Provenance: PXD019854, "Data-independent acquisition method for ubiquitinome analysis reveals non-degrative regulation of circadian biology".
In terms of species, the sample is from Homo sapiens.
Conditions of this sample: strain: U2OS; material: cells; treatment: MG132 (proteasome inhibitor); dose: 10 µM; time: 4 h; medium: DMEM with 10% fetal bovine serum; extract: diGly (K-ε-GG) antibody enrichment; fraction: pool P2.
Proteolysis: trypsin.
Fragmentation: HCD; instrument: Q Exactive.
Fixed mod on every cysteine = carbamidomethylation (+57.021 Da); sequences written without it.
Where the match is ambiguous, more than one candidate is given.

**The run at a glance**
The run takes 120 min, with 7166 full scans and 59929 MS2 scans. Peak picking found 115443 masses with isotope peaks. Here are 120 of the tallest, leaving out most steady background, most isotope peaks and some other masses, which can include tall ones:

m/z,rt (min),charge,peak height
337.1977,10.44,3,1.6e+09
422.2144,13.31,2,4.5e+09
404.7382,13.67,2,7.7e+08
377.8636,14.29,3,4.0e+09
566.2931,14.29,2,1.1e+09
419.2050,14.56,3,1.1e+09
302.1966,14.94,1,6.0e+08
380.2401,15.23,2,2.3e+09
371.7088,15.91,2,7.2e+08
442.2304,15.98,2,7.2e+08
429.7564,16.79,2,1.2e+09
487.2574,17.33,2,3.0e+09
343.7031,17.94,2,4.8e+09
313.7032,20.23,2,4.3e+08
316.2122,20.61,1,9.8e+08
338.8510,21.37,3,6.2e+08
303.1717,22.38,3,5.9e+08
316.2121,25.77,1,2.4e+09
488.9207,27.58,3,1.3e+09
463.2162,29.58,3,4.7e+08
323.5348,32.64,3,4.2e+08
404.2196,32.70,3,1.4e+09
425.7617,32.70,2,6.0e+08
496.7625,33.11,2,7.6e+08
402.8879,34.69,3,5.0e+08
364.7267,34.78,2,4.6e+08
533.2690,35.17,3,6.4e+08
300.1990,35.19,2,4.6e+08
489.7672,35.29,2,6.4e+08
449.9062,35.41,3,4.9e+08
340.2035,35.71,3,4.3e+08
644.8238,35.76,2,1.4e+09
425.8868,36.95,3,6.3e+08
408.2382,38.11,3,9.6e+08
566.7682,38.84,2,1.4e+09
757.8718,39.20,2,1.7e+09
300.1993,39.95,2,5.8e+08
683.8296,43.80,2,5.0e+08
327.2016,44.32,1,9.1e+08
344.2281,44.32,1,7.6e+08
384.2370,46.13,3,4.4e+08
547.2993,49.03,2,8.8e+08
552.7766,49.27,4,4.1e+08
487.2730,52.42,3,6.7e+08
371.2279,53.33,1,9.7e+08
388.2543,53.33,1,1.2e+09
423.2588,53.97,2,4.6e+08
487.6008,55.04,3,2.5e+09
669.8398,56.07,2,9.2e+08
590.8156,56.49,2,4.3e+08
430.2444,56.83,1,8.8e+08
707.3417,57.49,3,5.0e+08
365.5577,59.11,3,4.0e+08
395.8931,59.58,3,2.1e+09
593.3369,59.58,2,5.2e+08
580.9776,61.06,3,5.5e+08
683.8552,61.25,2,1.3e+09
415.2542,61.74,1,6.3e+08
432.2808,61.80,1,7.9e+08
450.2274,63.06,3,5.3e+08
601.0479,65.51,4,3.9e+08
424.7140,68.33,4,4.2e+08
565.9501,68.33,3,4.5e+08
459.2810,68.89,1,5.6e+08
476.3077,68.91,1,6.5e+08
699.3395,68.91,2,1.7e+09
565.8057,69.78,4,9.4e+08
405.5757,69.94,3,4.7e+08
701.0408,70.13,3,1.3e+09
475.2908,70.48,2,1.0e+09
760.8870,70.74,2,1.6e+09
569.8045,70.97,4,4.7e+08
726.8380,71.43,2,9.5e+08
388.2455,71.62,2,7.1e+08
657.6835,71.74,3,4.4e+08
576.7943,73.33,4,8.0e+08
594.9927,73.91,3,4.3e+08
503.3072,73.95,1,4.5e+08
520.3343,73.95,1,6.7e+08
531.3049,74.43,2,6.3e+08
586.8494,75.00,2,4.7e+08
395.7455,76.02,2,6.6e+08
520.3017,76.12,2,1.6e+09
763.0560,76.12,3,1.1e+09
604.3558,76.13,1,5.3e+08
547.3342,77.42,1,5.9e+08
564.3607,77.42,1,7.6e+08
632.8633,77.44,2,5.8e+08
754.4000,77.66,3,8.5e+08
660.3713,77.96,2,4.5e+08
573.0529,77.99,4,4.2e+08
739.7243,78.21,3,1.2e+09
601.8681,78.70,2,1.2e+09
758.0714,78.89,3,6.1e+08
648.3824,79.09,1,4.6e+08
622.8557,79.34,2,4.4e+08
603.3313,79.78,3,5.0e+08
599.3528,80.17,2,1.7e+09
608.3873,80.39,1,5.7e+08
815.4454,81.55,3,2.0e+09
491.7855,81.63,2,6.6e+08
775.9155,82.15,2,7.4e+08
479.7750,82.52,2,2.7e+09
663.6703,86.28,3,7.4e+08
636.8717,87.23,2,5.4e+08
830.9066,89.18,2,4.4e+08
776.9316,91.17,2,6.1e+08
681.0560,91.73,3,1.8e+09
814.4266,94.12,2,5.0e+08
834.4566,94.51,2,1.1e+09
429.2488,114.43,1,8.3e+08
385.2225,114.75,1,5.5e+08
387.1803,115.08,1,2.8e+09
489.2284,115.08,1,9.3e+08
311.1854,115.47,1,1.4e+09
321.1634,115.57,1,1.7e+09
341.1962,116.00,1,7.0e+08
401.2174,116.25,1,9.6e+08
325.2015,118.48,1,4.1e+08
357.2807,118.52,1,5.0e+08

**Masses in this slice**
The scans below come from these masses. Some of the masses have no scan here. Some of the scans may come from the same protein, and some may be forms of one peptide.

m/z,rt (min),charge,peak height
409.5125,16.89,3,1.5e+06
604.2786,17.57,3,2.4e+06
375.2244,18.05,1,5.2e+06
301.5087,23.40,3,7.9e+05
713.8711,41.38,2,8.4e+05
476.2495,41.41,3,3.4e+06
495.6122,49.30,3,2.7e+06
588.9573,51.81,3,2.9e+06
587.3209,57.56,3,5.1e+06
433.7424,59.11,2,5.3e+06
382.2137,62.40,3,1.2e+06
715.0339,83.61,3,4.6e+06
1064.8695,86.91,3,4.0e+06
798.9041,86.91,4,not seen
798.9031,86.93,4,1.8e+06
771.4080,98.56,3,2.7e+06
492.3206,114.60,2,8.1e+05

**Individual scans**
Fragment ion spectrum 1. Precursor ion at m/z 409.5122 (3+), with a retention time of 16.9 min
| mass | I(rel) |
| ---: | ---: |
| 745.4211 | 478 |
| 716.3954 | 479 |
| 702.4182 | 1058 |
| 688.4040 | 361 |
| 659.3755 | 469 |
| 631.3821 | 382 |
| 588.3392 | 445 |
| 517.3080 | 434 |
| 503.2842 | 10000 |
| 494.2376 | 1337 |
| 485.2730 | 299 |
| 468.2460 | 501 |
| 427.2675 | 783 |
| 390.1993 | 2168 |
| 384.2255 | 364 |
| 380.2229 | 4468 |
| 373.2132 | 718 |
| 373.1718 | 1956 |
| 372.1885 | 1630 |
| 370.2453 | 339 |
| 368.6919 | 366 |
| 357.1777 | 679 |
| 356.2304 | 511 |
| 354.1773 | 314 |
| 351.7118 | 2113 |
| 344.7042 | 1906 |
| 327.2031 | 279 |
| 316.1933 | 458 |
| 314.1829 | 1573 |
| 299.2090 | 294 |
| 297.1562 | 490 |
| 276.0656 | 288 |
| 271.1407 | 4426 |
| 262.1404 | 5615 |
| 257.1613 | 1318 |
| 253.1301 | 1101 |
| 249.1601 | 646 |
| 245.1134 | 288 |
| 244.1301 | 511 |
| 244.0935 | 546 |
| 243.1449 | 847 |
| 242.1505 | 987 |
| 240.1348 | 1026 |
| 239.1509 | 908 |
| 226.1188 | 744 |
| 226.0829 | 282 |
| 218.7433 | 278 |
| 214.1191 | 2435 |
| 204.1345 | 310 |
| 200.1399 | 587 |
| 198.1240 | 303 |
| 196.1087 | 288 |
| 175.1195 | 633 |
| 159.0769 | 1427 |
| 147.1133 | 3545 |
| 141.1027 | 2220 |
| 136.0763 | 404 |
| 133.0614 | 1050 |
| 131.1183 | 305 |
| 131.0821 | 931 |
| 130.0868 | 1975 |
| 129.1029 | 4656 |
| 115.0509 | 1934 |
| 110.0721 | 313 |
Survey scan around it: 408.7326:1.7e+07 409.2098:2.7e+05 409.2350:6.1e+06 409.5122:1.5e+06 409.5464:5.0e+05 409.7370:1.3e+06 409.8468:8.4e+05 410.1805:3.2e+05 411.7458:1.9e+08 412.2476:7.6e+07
Assignment: DCSAGK[GG]GFDR
Chance of being right: 30%
Competing matches: VDVDEYDENK at M+1 (confidence 10%)
More than one sequence is compatible with the scan.
Source protein: Peroxisomal carnitine O-octanoyltransferase (CROT, Q9UKG9), if the peptide is right
Identified fragments for the leading candidate: 175.12: y1, 494.24: y4, 368.69: y5²⁺, 276.07: b2

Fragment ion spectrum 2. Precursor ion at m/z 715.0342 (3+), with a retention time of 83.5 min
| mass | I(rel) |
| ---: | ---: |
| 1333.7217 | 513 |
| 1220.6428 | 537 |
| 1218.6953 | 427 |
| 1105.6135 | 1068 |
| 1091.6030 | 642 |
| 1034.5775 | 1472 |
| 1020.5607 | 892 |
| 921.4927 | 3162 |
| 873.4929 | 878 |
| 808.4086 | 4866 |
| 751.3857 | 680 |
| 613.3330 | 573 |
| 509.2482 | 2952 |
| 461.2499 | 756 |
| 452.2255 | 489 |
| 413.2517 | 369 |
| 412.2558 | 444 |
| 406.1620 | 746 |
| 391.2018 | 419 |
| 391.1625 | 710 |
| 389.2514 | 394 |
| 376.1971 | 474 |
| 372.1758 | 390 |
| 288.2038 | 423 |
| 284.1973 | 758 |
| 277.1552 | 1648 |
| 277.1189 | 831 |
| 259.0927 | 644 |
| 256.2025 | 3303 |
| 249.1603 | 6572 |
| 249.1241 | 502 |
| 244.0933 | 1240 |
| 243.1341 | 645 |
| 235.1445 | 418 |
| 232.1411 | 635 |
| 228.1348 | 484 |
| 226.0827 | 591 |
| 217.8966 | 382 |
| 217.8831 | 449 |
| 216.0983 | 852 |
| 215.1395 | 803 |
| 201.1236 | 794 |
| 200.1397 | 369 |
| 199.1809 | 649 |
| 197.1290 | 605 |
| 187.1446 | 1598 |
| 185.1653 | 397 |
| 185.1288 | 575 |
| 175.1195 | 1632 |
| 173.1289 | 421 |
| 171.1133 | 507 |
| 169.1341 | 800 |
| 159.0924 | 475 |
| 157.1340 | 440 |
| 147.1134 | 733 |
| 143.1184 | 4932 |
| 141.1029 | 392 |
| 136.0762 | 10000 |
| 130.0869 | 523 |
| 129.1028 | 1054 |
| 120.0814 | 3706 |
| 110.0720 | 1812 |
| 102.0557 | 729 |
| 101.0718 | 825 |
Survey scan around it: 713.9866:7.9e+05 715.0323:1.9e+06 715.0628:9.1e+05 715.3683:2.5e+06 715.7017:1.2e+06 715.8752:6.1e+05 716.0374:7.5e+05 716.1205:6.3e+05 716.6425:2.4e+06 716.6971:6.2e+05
Assignment: YLNEFEELAILGK[GG]GGYGR
Chance of being right: 99%
Competing matches: none close
Source protein: Eukaryotic translation initiation factor 2-alpha kinase 1 (EIF2AK1, Q9BQI3)
Identified fragments: 175.12: y1, 232.14: y2, 452.23: y4, 509.25: y5, 751.39: y6, 376.20: y6²⁺, 808.41: y7, 921.49: y8, 461.25: y8²⁺, 1034.58: y9, 1105.61: y10, 1218.70: y11, 277.16: b2, 391.20: b3, 249.16: a2, 143.12: internal LG-CO, 157.13: internal LA-CO, 171.11: internal LG, 185.13: internal LA, 200.14: internal LN-CO, 215.14: internal EL-CO, 216.10: internal NE-CO, 226.08: internal NE-H2O, 228.13: internal LN, 243.13: internal EL, 244.09: internal NE, 249.12: internal EF-CO, 259.09: internal EE, 277.12: internal EF, 284.20: internal ILG, 372.18: internal EEL, 391.16: internal NEF, 406.16: internal EFE, 413.25: internal LGK[GG], 102.06: imm. E, 120.08: imm. F, 136.08: imm. Y

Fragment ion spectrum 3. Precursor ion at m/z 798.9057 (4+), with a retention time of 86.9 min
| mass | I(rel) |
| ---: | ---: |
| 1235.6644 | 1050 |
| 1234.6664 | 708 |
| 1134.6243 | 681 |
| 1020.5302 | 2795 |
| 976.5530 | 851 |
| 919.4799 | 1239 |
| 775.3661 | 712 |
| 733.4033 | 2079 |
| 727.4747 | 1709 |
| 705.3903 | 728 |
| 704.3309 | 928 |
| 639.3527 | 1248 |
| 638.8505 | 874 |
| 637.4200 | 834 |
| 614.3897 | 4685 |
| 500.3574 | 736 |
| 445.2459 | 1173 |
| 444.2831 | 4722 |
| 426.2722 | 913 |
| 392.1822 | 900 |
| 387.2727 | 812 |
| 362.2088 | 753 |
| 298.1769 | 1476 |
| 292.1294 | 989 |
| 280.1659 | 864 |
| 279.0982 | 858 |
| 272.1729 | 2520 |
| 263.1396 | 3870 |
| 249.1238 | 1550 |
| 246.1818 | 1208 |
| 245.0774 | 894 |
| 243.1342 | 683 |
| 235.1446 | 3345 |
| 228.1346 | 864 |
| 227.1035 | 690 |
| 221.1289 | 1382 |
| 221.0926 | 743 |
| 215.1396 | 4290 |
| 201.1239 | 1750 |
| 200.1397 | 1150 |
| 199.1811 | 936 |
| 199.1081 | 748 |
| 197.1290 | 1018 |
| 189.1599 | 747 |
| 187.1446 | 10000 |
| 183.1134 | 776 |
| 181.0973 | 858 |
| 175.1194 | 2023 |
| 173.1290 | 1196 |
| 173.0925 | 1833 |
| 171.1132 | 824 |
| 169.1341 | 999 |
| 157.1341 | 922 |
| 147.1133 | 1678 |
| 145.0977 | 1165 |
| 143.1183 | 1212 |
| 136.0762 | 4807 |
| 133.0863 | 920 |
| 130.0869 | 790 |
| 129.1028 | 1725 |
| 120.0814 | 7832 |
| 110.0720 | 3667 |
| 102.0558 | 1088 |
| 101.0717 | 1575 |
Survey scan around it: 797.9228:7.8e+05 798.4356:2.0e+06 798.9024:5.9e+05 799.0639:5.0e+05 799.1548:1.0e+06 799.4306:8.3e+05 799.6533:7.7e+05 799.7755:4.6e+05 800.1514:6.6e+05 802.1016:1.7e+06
Assignment: TAIEAM[Oxidation]AAVFGGTQSLHTNSFDEALGLPTVK
Chance of being right: 90%
Competing matches: none close
Source protein: Methylmalonyl-CoA mutase, mitochondrial (MMUT, P22033)
Identified fragments: 147.11: y1, 246.18: y2, 444.28: y4, 614.39: y6, 727.47: y7, 638.85: y12²⁺, 173.09: b2, 704.33: b7, 775.37: b8, 129.10: y1-H2O, 130.09: y1-NH3, 426.27: y4-H2O, 1020.53: y19-H2O²⁺, 145.10: a2, 280.17: internal PTV-H2O, 298.18: internal PTV, 101.07: imm. Q, 102.06: imm. E, 110.07: imm. H, 120.08: imm. F, 639.35: y12²⁺ M+1
Probably mixed in: YVVTITWGGYAIPR, 2+, precursor 798.43. Ions: 175.12: y1, 263.14: b2, 272.17: y2, 362.21: b3, 733.40: y7, 919.48: y8, 1234.67: y11

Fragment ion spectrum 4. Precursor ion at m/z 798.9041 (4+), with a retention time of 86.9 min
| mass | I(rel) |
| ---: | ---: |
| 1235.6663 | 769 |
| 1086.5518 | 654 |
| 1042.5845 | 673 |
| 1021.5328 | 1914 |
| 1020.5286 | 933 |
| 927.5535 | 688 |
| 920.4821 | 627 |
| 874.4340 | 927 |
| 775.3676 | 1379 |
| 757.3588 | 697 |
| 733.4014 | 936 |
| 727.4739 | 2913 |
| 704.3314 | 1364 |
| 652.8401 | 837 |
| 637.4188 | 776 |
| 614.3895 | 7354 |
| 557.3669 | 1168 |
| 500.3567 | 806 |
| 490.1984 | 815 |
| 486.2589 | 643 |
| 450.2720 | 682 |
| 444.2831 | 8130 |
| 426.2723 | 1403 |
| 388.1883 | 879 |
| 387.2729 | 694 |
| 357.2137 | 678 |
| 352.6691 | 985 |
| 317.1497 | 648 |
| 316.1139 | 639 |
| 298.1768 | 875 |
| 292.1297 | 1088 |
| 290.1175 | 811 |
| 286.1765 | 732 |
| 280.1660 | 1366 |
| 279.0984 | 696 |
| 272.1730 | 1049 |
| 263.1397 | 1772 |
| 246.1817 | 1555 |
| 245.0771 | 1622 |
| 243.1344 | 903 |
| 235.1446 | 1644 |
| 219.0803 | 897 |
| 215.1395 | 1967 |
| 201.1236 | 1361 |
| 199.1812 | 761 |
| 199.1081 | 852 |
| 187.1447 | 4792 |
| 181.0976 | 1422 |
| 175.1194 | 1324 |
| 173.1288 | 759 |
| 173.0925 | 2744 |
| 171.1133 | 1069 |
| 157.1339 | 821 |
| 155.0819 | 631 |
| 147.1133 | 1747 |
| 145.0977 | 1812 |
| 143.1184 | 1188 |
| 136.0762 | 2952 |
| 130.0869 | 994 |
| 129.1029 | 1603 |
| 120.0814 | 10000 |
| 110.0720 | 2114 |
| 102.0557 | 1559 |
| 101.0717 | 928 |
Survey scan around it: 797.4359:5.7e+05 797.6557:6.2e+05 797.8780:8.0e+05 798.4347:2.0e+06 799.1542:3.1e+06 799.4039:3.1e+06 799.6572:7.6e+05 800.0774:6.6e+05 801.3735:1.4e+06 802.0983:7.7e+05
Same precursor as scan 3 and at about the same time. The peaks in common include that scan's b2, b7, b8, y1, y2, y4, y6 and y7.
Assignment: TAIEAM[Oxidation]AAVFGGTQSLHTNSFDEALGLPTVK
Chance of being right: 99%
Competing matches: none close
Source protein: Methylmalonyl-CoA mutase, mitochondrial (MMUT, P22033)
Identified fragments: 147.11: y1, 246.18: y2, 444.28: y4, 557.37: y5, 614.39: y6, 727.47: y7, 927.55: y9, 1042.58: y10, 1086.55: y21²⁺, 173.09: b2, 286.18: b3, 486.26: b5, 704.33: b7, 775.37: b8, 874.43: b9, 129.10: y1-H2O, 130.09: y1-NH3, 426.27: y4-H2O, 1020.53: y19-H2O²⁺, 155.08: b2-H2O, 757.36: b8-H2O, 145.10: a2, 143.12: internal AV-CO, 171.11: internal AV, 173.13: internal SL-CO, 181.10: internal PT-H2O, 199.11: internal PT, 201.12: internal SL, 215.14: internal IE-CO, 219.08: internal AM[Oxidation], 243.13: internal IE, 245.08: internal DE, 280.17: internal PTV-H2O, 290.12: internal AM[Oxidation]A, 298.18: internal PTV, 316.11: internal DEA, 101.07: imm. Q, 102.06: imm. E, 110.07: imm. H, 120.08: imm. F

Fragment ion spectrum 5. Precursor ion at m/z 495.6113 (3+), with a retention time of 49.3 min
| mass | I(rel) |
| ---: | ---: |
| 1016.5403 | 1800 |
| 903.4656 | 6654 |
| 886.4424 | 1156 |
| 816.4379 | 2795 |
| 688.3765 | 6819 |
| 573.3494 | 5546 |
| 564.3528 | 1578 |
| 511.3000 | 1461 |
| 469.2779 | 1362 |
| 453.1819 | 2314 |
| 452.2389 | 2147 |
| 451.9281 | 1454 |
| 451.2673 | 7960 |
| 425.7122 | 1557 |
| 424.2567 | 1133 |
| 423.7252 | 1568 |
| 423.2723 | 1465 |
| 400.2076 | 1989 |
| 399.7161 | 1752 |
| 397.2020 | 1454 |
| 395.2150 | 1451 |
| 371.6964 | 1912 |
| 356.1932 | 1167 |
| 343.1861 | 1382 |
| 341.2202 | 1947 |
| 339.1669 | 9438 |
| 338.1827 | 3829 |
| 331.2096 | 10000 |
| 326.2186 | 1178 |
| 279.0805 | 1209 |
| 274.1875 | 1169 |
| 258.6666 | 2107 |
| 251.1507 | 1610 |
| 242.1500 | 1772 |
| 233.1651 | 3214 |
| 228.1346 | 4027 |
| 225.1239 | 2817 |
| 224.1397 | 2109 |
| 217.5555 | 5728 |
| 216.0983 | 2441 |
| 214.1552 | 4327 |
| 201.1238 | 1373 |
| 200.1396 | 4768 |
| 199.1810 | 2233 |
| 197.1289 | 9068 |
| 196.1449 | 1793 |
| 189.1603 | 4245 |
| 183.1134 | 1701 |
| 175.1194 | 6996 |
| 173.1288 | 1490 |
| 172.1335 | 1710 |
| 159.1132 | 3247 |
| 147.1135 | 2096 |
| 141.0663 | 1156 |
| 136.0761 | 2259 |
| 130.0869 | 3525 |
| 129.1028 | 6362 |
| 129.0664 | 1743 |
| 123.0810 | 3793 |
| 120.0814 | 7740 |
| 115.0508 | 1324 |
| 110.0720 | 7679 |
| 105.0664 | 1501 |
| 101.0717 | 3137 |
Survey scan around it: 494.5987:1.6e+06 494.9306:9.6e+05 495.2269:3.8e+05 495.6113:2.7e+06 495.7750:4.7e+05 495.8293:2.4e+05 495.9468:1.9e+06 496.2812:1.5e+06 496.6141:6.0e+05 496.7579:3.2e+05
Assignment: QLNLLSQDK[GG]GVR
Chance of being right: 99%
Competing matches: none close
Source protein: Eukaryotic translation initiation factor 2-alpha kinase 1 (EIF2AK1, Q9BQI3)
Identified fragments: 175.12: y1, 274.19: y2, 331.21: y3, 573.35: y4, 688.38: y5, 816.44: y6, 903.47: y7, 452.24: y7²⁺, 1016.54: y8, 242.15: b2, 356.19: b3, 469.28: b4, 399.72: y6-H2O²⁺, 400.21: y6-NH3²⁺, 886.44: y7-NH3, 224.14: b2-H2O, 225.12: b2-NH3, 338.18: b3-H2O, 339.17: b3-NH3, 451.27: b4-H2O, 564.35: b5-H2O, 101.07: a1, 214.16: a2, 173.13: internal LS-CO, 183.11: internal LS-H2O, 200.14: internal LN-CO, 201.12: internal LS, 216.10: internal SQ, 228.13: internal LN, 341.22: internal LNL

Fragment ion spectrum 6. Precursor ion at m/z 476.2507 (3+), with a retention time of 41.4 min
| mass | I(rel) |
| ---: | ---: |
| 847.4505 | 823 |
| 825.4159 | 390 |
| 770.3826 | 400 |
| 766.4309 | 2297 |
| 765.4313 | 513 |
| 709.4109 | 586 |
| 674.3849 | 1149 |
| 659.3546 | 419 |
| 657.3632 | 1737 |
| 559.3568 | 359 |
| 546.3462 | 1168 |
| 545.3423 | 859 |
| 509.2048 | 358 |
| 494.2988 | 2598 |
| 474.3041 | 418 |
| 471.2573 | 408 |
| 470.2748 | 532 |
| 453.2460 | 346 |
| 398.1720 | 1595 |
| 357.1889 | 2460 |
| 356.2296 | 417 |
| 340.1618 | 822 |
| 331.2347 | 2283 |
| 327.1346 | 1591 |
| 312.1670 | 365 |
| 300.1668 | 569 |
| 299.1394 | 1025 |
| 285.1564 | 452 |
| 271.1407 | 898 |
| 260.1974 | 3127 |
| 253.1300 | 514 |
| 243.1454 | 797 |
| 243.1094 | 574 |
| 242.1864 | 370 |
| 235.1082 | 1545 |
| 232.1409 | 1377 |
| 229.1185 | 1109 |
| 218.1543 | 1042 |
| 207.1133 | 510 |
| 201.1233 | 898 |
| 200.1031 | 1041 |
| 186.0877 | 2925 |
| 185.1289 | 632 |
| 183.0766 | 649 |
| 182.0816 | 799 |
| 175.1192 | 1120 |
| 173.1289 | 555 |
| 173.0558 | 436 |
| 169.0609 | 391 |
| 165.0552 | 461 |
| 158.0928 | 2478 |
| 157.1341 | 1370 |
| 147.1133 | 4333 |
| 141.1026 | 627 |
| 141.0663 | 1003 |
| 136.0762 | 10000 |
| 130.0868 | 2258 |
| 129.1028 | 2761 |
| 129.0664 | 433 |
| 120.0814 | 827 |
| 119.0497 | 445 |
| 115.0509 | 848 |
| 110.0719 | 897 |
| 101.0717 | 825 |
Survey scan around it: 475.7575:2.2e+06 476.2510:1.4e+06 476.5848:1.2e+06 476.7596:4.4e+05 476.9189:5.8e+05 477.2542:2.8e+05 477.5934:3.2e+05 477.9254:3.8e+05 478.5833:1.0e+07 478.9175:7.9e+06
Assignment: NK[GG]LDGQYYAIK
Chance of being right: 99%
Competing matches: none close
Source protein: Eukaryotic translation initiation factor 2-alpha kinase 1 (EIF2AK1, Q9BQI3)
Identified fragments: 147.11: y1, 260.20: y2, 331.23: y3, 494.30: y4, 657.36: y5, 357.19: b2, 470.27: b3, 770.38: b6, 129.10: y1-H2O, 130.09: y1-NH3, 242.19: y2-H2O, 825.42: y7-NH3, 340.16: b2-NH3, 453.25: b3-NH3, 157.13: internal AI-CO, 158.09: internal GQ-CO, 173.06: internal DG, 185.13: internal AI, 186.09: internal GQ, 201.12: internal LD-CO, 207.11: internal YA-CO, 229.12: internal LD, 235.11: internal YA, 299.14: internal YY-CO, 327.13: internal YY, 356.23: internal K[GG]L, 398.17: internal YYA, 471.26: internal K[GG]LD, 101.07: imm. Q, 136.08: imm. Y

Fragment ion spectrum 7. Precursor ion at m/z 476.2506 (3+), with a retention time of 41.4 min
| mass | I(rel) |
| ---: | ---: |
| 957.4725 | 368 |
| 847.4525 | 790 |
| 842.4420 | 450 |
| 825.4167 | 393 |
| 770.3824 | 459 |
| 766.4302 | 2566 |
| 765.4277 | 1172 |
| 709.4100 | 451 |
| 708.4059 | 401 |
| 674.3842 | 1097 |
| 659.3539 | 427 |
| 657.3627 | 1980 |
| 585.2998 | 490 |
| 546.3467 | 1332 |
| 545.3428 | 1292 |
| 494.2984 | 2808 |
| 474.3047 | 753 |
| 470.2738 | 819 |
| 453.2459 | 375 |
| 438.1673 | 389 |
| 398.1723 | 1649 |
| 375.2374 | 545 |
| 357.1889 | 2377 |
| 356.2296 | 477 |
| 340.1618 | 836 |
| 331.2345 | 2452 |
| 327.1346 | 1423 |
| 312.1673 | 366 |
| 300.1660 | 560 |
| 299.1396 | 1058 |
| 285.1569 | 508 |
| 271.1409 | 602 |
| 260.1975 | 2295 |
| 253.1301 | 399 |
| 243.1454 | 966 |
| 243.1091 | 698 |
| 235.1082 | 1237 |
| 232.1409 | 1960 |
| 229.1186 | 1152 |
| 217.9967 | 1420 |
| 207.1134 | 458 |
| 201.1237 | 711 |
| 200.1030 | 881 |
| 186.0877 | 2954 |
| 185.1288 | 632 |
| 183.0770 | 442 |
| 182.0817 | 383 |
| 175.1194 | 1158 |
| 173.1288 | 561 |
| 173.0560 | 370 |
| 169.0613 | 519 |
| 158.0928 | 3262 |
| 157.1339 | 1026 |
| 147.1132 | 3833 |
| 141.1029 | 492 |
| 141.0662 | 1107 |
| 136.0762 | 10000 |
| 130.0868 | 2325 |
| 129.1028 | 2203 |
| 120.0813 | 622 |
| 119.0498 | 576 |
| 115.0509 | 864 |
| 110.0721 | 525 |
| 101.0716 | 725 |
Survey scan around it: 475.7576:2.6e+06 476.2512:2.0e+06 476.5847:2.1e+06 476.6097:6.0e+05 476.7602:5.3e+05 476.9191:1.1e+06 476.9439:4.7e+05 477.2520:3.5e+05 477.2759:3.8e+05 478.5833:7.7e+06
Same precursor as scan 6 and at about the same time. Shared peaks include scan 6's b2, b3, b6, y1, y2, y3, y4 and y5.
Assignment: NK[GG]LDGQYYAIK
Chance of being right: 99%
Competing matches: none close
Source protein: Eukaryotic translation initiation factor 2-alpha kinase 1 (EIF2AK1, Q9BQI3)
Identified fragments: 147.11: y1, 260.20: y2, 331.23: y3, 494.30: y4, 657.36: y5, 842.44: y7, 957.47: y8, 357.19: b2, 470.27: b3, 585.30: b4, 770.38: b6, 129.10: y1-H2O, 130.09: y1-NH3, 825.42: y7-NH3, 340.16: b2-NH3, 453.25: b3-NH3, 157.13: internal AI-CO, 158.09: internal GQ-CO, 173.06: internal DG, 185.13: internal AI, 186.09: internal GQ, 201.12: internal LD-CO, 207.11: internal YA-CO, 229.12: internal LD, 235.11: internal YA, 299.14: internal YY-CO, 327.13: internal YY, 356.23: internal K[GG]L, 398.17: internal YYA, 101.07: imm. Q, 136.08: imm. Y

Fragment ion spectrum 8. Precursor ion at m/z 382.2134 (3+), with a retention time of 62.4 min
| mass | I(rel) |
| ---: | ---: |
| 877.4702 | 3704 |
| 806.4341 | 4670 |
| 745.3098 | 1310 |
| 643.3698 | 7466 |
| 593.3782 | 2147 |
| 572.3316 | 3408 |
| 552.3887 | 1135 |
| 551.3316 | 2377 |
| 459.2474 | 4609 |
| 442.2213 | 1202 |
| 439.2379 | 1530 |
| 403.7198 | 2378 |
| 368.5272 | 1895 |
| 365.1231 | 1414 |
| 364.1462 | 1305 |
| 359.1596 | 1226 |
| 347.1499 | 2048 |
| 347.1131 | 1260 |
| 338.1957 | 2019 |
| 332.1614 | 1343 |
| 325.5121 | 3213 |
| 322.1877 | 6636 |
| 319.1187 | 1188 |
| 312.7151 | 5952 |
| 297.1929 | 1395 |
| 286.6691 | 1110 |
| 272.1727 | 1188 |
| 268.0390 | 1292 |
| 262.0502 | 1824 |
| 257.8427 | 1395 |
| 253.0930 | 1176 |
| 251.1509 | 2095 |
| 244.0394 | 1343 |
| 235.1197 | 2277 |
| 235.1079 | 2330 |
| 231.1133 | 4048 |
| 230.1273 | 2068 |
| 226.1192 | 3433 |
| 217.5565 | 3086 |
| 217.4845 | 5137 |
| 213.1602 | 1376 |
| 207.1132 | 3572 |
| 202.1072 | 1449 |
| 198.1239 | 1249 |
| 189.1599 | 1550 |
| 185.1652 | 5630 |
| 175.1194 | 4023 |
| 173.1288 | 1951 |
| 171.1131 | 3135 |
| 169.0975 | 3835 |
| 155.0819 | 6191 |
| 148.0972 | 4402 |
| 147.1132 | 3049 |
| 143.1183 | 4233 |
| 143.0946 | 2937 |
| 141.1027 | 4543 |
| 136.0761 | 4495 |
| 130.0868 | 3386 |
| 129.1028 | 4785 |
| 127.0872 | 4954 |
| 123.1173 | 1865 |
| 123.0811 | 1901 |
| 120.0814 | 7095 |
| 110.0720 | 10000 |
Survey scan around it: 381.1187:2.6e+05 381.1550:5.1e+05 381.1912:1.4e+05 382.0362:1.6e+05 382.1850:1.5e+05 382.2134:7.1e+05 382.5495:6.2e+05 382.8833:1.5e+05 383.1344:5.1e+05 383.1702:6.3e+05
Assignment: IGPAYALHFR
Chance of being right: 99%
Competing matches: none close
Source protein: Band 4.1-like protein 4B (EPB41L4B, Q9H329)
Identified fragments: 175.12: y1, 322.19: y2, 459.25: y3, 230.13: y3²⁺, 572.33: y4, 286.67: y4²⁺, 643.37: y5, 806.43: y6, 403.72: y6²⁺, 877.47: y7, 439.24: y7²⁺, 325.51: y8³⁺, 171.11: b2, 442.22: y3-NH3, 143.12: a2, 226.12: internal GPA, 332.16: internal PAY, 110.07: imm. H, 120.08: imm. F, 136.08: imm. Y

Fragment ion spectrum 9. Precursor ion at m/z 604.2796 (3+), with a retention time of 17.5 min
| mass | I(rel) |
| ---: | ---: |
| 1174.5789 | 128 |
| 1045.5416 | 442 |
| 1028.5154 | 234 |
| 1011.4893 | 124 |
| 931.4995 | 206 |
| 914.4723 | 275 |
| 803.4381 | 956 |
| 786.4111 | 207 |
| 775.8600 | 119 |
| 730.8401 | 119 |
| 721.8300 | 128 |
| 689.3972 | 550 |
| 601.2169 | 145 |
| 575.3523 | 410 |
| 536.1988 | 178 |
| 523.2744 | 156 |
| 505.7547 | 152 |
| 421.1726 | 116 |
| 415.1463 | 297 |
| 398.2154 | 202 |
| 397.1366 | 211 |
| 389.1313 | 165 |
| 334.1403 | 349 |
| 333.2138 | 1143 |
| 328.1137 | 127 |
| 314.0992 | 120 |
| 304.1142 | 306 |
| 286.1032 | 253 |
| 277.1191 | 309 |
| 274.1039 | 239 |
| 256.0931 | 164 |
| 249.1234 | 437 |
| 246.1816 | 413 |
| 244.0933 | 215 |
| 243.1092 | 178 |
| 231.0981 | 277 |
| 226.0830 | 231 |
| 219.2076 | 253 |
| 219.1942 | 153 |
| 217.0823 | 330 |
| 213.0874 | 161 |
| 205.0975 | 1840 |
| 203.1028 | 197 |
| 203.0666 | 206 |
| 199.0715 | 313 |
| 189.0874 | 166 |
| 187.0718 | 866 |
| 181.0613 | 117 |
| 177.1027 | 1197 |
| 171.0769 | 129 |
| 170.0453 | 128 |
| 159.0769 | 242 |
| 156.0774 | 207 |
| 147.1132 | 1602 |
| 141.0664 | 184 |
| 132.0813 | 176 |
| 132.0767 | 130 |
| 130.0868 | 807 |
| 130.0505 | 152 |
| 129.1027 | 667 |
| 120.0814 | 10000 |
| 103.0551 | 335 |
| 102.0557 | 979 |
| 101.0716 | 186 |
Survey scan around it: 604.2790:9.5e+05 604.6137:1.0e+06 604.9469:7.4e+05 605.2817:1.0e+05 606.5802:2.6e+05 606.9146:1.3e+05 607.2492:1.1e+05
Assignment: FGESDTENQNNK[GG]SVK
Chance of being right: 99%
Competing matches: none close
Source protein: Eukaryotic translation initiation factor 2-alpha kinase 1 (EIF2AK1, Q9BQI3)
Identified fragments: 147.11: y1, 246.18: y2, 333.21: y3, 575.35: y4, 689.40: y5, 803.44: y6, 931.50: y7, 1045.54: y8, 523.27: y8²⁺, 1174.58: y9, 205.10: b2, 334.14: b3, 421.17: b4, 536.20: b5, 129.10: y1-H2O, 130.09: y1-NH3, 786.41: y6-NH3, 914.47: y7-NH3, 1028.52: y8-NH3, 730.84: y12-NH3²⁺, 177.10: a2, 159.08: internal GE-CO, 187.07: internal GE, 189.09: internal ES-CO, 199.07: internal ES-H2O, 203.07: internal SD, 203.10: internal TE-CO, 213.09: internal TE-H2O, 217.08: internal ES, 226.08: internal EN-H2O, 231.10: internal TE, 243.11: internal NQ, 244.09: internal EN, 256.09: internal GES-H2O, 274.10: internal GES, 286.10: internal SDT-H2O, 304.11: internal SDT, 389.13: internal GESD, 101.07: imm. Q, 102.06: imm. E, 120.08: imm. F

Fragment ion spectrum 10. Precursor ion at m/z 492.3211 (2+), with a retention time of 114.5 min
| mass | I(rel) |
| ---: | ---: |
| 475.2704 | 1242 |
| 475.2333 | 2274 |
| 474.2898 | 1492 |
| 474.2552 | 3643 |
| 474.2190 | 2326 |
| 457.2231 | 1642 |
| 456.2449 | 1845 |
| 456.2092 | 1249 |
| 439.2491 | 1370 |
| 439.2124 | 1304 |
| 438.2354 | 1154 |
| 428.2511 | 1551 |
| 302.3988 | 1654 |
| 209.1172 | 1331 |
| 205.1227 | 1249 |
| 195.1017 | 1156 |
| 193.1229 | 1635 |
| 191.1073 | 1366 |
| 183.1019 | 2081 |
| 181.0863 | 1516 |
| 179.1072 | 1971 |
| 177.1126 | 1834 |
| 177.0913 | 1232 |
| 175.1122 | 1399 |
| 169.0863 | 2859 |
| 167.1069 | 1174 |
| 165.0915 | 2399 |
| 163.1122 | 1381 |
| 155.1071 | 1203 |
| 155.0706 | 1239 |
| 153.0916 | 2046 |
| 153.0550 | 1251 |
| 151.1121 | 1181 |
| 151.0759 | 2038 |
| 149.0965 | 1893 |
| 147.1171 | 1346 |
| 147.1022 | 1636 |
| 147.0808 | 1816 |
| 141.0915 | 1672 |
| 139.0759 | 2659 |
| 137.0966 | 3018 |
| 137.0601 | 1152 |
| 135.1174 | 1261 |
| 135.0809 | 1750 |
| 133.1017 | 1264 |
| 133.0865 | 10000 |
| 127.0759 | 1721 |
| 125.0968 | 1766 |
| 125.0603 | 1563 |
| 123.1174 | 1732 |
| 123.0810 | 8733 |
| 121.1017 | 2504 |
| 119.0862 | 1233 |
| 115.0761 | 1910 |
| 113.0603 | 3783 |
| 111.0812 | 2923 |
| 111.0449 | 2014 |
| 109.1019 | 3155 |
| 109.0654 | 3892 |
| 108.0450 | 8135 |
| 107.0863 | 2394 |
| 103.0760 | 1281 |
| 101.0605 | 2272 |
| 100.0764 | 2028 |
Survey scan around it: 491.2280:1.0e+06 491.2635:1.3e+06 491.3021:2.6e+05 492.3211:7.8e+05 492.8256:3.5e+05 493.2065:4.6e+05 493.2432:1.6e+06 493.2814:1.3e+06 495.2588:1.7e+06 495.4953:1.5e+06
Assignment: no peptide assigned

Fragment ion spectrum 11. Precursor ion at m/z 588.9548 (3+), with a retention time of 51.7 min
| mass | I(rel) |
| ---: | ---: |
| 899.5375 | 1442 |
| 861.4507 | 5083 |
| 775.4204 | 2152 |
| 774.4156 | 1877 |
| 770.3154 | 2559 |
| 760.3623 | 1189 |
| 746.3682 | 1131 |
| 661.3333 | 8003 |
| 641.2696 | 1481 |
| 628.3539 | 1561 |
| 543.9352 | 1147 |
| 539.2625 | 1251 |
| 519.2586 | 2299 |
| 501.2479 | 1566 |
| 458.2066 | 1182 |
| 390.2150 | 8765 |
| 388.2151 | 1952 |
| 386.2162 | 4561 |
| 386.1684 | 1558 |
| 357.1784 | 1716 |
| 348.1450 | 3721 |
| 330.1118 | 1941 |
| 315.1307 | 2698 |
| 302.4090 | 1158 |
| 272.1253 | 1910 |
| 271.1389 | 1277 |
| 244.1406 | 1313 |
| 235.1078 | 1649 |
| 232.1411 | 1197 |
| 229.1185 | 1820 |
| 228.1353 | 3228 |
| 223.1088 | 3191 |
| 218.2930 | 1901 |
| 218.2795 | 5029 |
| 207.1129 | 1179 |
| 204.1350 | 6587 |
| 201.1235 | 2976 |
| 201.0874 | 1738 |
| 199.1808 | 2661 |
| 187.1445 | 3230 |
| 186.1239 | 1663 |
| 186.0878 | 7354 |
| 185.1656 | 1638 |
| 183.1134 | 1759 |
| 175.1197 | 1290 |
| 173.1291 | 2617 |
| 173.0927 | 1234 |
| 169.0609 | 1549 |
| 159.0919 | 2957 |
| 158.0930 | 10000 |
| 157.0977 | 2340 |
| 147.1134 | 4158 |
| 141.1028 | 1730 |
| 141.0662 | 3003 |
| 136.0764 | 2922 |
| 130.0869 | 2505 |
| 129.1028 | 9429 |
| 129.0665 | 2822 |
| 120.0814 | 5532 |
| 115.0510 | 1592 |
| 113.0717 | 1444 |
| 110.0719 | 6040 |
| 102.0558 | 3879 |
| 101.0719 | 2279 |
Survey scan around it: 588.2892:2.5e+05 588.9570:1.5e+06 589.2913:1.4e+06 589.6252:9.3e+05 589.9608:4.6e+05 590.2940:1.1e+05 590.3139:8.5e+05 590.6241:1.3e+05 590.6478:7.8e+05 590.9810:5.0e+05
Assignment: AGVEAM[Oxidation]SK[GG]SLAAEWGK
Chance of being right: 90%
Competing matches: none close
Source protein: 2,4-dienoyl-CoA reductase [(3E)-enoyl-CoA-producing], mitochondrial (DECR1, Q16698)
Identified fragments: 147.11: y1, 204.14: y2, 390.22: y3, 519.26: y4, 661.33: y6, 774.42: y7, 861.45: y8, 129.07: b2, 228.14: b3, 357.18: b4, 129.10: y1-H2O, 130.09: y1-NH3, 186.12: y2-H2O, 501.25: y4-H2O, 760.36: y13-H2O²⁺, 101.07: a2, 272.13: internal AAE, 458.21: internal AAEW, 102.06: imm. E, 159.09: imm. W

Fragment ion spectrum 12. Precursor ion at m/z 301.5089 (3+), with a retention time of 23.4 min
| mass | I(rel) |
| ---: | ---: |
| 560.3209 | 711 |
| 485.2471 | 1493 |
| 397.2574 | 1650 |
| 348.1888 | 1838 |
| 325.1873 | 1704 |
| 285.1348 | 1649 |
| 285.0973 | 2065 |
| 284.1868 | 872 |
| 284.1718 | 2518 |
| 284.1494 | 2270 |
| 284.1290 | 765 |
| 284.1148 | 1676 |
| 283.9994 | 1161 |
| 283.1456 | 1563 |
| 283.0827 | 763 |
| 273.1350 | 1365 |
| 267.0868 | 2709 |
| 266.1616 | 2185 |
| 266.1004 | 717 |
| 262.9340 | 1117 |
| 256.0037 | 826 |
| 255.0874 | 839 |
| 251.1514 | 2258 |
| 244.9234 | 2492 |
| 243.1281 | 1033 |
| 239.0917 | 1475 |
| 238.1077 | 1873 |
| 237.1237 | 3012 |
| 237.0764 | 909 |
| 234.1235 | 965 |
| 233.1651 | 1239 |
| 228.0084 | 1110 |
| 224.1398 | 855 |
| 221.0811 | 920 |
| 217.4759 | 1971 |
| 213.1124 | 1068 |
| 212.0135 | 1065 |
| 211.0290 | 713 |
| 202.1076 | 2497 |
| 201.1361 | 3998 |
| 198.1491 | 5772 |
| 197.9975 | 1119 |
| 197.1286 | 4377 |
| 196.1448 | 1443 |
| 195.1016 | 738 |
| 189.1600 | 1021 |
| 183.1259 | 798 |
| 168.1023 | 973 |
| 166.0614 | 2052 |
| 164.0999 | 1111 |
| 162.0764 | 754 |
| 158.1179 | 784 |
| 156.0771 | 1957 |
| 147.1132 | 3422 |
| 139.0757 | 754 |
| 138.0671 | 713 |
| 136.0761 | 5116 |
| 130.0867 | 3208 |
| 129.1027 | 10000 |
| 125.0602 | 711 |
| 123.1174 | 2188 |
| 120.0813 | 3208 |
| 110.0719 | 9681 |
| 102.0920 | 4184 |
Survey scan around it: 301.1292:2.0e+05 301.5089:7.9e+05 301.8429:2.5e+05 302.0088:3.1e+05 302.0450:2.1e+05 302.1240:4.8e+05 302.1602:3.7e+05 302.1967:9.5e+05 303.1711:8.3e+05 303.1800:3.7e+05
Assignment: QLTYIHK
Chance of being right: 80%
Competing matches: none close
Source protein: Peroxisomal carnitine O-octanoyltransferase (CROT, Q9UKG9), if the peptide is right
Identified fragments: 147.11: y1, 284.17: y2, 397.26: y3, 560.32: y4, 129.10: y1-H2O, 130.09: y1-NH3, 266.16: y2-H2O, 224.14: b2-H2O, 325.19: b3-H2O, 110.07: imm. H, 136.08: imm. Y

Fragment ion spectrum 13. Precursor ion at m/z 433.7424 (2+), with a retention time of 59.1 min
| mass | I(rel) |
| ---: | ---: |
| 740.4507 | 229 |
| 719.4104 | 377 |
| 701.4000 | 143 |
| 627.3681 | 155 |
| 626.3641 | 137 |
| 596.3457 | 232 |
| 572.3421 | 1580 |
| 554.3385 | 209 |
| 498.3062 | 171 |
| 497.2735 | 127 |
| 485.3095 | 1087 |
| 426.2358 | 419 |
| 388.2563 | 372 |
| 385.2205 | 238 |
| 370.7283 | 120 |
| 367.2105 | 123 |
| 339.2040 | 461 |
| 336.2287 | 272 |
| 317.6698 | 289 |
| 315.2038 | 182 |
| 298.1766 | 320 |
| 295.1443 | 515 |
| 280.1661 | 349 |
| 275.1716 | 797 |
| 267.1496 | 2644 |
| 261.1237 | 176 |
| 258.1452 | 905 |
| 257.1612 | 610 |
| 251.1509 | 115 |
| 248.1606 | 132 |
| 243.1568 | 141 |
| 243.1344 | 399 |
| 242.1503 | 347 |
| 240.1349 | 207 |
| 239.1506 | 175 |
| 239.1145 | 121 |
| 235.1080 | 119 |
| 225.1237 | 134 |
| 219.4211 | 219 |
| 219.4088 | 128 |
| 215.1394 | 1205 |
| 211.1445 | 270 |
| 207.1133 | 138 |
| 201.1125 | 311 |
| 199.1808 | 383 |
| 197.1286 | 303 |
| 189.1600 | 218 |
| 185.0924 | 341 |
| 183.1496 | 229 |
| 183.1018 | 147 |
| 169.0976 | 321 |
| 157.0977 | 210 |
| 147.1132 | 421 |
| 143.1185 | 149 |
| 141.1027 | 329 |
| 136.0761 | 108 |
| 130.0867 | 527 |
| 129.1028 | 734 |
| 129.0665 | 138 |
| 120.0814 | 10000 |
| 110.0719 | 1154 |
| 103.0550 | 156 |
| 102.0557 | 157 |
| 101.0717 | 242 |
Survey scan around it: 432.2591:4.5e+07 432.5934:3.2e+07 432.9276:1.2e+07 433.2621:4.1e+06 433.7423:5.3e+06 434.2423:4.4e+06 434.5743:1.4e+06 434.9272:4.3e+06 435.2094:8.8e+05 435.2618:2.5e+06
Assignment: FFSPLQK
Chance of being right: 99%
Competing matches: none close
Source protein: 2,4-dienoyl-CoA reductase [(3E)-enoyl-CoA-producing], mitochondrial (DECR1, Q16698)
Identified fragments: 147.11: y1, 275.17: y2, 388.26: y3, 485.31: y4, 243.16: y4²⁺, 572.34: y5, 719.41: y6, 295.14: b2, 129.10: y1-H2O, 130.09: y1-NH3, 257.16: y2-H2O, 258.15: y2-NH3, 701.40: y6-H2O, 267.15: a2, 157.10: internal SP-CO, 183.15: internal PL-CO, 185.09: internal SP, 207.11: internal FS-CO, 211.14: internal PL, 235.11: internal FS, 242.15: internal LQ, 280.17: internal SPL-H2O, 298.18: internal SPL, 339.20: internal PLQ, 426.24: internal SPLQ, 101.07: imm. Q, 120.08: imm. F

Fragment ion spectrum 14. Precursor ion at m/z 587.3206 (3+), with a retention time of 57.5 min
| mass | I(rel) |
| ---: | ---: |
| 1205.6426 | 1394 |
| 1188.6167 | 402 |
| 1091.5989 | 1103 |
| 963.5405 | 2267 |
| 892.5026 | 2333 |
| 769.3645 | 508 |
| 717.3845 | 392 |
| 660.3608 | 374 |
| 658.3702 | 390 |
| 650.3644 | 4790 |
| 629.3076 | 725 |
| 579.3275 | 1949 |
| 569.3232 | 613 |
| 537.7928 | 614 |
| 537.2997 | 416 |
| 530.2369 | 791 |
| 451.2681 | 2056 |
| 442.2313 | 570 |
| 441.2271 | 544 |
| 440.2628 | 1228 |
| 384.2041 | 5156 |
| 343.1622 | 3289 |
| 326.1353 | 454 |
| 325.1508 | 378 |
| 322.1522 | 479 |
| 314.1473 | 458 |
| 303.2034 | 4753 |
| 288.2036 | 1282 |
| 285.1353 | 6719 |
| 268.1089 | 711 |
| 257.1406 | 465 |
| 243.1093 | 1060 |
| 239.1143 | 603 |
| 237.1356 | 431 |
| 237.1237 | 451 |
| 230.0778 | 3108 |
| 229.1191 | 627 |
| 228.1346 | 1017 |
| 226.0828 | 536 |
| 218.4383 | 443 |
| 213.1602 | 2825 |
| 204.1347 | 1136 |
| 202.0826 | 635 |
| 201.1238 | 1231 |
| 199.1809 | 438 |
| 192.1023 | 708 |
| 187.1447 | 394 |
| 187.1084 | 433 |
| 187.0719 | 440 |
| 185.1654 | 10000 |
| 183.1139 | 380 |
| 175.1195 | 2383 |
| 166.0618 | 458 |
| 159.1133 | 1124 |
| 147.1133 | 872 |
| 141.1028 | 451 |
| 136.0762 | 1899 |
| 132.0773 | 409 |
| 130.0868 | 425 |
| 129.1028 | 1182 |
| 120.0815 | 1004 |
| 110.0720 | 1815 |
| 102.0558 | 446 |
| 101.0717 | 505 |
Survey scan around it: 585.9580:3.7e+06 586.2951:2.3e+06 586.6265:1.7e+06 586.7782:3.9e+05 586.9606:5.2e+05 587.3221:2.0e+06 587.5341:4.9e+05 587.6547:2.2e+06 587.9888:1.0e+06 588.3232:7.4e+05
Assignment: VLNDINQAK[GG]AQYLR
Chance of being right: 99%
Competing matches: none close
Source protein: Peroxisomal carnitine O-octanoyltransferase (CROT, Q9UKG9)
Identified fragments: 175.12: y1, 288.20: y2, 451.27: y3, 579.33: y4, 650.36: y5, 892.50: y6, 963.54: y7, 1091.60: y8, 1205.64: y9, 717.38: y11²⁺, 213.16: b2, 442.23: b4, 537.79: y8-NH3²⁺, 1188.62: y9-NH3, 537.30: b5-H2O, 185.17: a2, 201.12: internal DI-CO, 202.08: internal ND-CO, 228.13: internal LN, 229.12: internal DI, 230.08: internal ND, 243.11: internal NQ, 314.15: internal NQA, 343.16: internal LND, 101.07: imm. Q, 136.08: imm. Y

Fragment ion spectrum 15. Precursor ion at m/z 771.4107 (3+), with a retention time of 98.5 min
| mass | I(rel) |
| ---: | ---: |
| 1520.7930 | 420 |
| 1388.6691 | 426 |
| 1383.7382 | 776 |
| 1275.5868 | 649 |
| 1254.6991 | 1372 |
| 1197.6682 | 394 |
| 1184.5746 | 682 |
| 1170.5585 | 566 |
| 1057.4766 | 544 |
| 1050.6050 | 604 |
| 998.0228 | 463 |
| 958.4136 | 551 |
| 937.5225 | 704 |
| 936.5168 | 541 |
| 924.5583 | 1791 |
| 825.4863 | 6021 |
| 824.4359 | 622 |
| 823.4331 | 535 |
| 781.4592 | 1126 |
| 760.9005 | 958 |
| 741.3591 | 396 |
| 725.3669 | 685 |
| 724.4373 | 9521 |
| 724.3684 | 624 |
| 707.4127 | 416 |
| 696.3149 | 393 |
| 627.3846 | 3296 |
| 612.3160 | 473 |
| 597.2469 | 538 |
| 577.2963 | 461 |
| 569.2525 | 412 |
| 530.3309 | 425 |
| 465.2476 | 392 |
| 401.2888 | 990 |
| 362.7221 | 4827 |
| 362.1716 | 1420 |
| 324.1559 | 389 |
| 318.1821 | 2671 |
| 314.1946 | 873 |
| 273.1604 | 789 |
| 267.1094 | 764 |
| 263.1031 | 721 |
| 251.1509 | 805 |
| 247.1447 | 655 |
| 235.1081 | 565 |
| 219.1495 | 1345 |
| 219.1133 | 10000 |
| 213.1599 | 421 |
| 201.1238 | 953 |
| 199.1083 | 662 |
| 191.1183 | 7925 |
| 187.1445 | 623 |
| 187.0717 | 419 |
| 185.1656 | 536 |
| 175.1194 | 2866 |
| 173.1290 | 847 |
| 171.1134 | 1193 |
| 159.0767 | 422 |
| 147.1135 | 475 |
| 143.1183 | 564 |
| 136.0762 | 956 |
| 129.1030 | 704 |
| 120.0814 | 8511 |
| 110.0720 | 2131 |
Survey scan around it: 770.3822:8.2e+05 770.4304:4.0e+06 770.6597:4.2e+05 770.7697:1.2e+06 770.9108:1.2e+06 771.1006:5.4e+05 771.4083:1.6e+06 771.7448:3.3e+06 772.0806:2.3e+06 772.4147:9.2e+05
Assignment: AFVFDVIHEGCLVTPPELLR
Chance of being right: 99%
Competing matches: none close
Source protein: Peroxisomal carnitine O-octanoyltransferase (CROT, Q9UKG9)
Identified fragments: 175.12: y1, 401.29: y3, 530.33: y4, 627.38: y5, 314.19: y5²⁺, 724.44: y6, 362.72: y6²⁺, 825.49: y7, 924.56: y8, 1197.67: y10, 1254.70: y11, 1383.74: y12, 1520.79: y13, 760.90: y13²⁺, 998.02: y17²⁺, 219.11: b2, 318.18: b3, 465.25: b4, 1275.59: b11, 1388.67: b12, 707.41: y6-NH3, 191.12: a2, 171.11: internal TP-CO, 173.13: internal VT-CO, 185.17: internal VI-CO, 187.07: internal EG, 199.11: internal TP, 201.12: internal VT, 213.16: internal VI, 219.15: internal FV-CO, 235.11: internal FD-CO, 247.14: internal FV, 251.15: internal IH, 263.10: internal FD, 267.11: internal HE, 324.16: internal PPE, 362.17: internal VFD, 110.07: imm. H, 120.08: imm. F
Probably mixed in: TGEGFLLVFSVTDR, 2+, precursor 770.90. Ions: 159.08: b2, 577.30: y5, 724.37: y6, 823.43: y7, 936.52: y8

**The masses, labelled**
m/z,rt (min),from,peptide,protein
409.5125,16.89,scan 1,DCSAGK[GG]GFDR (only a guess),"CROT, if the peptide is right"
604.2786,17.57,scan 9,FGESDTENQNNK[GG]SVK,EIF2AK1
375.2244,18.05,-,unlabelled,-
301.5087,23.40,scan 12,QLTYIHK (uncertain),"CROT, if the peptide is right"
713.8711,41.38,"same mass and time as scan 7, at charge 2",NK[GG]LDGQYYAIK,EIF2AK1
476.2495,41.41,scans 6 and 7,NK[GG]LDGQYYAIK,EIF2AK1
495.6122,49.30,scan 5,QLNLLSQDK[GG]GVR,EIF2AK1
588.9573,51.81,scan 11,AGVEAM[Oxidation]SK[GG]SLAAEWGK,DECR1
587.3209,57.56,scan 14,VLNDINQAK[GG]AQYLR,CROT
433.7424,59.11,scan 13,FFSPLQK,DECR1
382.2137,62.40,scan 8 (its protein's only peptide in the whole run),IGPAYALHFR,EPB41L4B (rests on one peptide)
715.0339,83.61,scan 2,YLNEFEELAILGK[GG]GGYGR,EIF2AK1
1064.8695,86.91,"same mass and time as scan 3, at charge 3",TAIEAM[Oxidation]AAVFGGTQSLHTNSFDEALGLPTVK,MMUT
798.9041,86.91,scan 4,TAIEAM[Oxidation]AAVFGGTQSLHTNSFDEALGLPTVK,MMUT
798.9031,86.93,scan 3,TAIEAM[Oxidation]AAVFGGTQSLHTNSFDEALGLPTVK,MMUT
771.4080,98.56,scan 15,AFVFDVIHEGCLVTPPELLR,CROT
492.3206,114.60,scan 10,unlabelled,-

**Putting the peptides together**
- Scans 2, 5, 6, 7 and 9: 4 peptides of Eukaryotic translation initiation factor 2-alpha kinase 1 (EIF2AK1, Q9BQI3). These scans cover residues 163-180, 186-196, 292-306 and 610-621 of its 630 residues.
- Scans 11 and 13: 2 peptides of 2,4-dienoyl-CoA reductase [(3E)-enoyl-CoA-producing], mitochondrial (DECR1, Q16698). These scans cover residues 43-49 and 215-230 of its 335 residues.
- Scans 14 and 15: 2 peptides of Peroxisomal carnitine O-octanoyltransferase (CROT, Q9UKG9). These scans cover residues 200-219 and 376-389 of its 612 residues. Scans 1 and 12 may belong here too.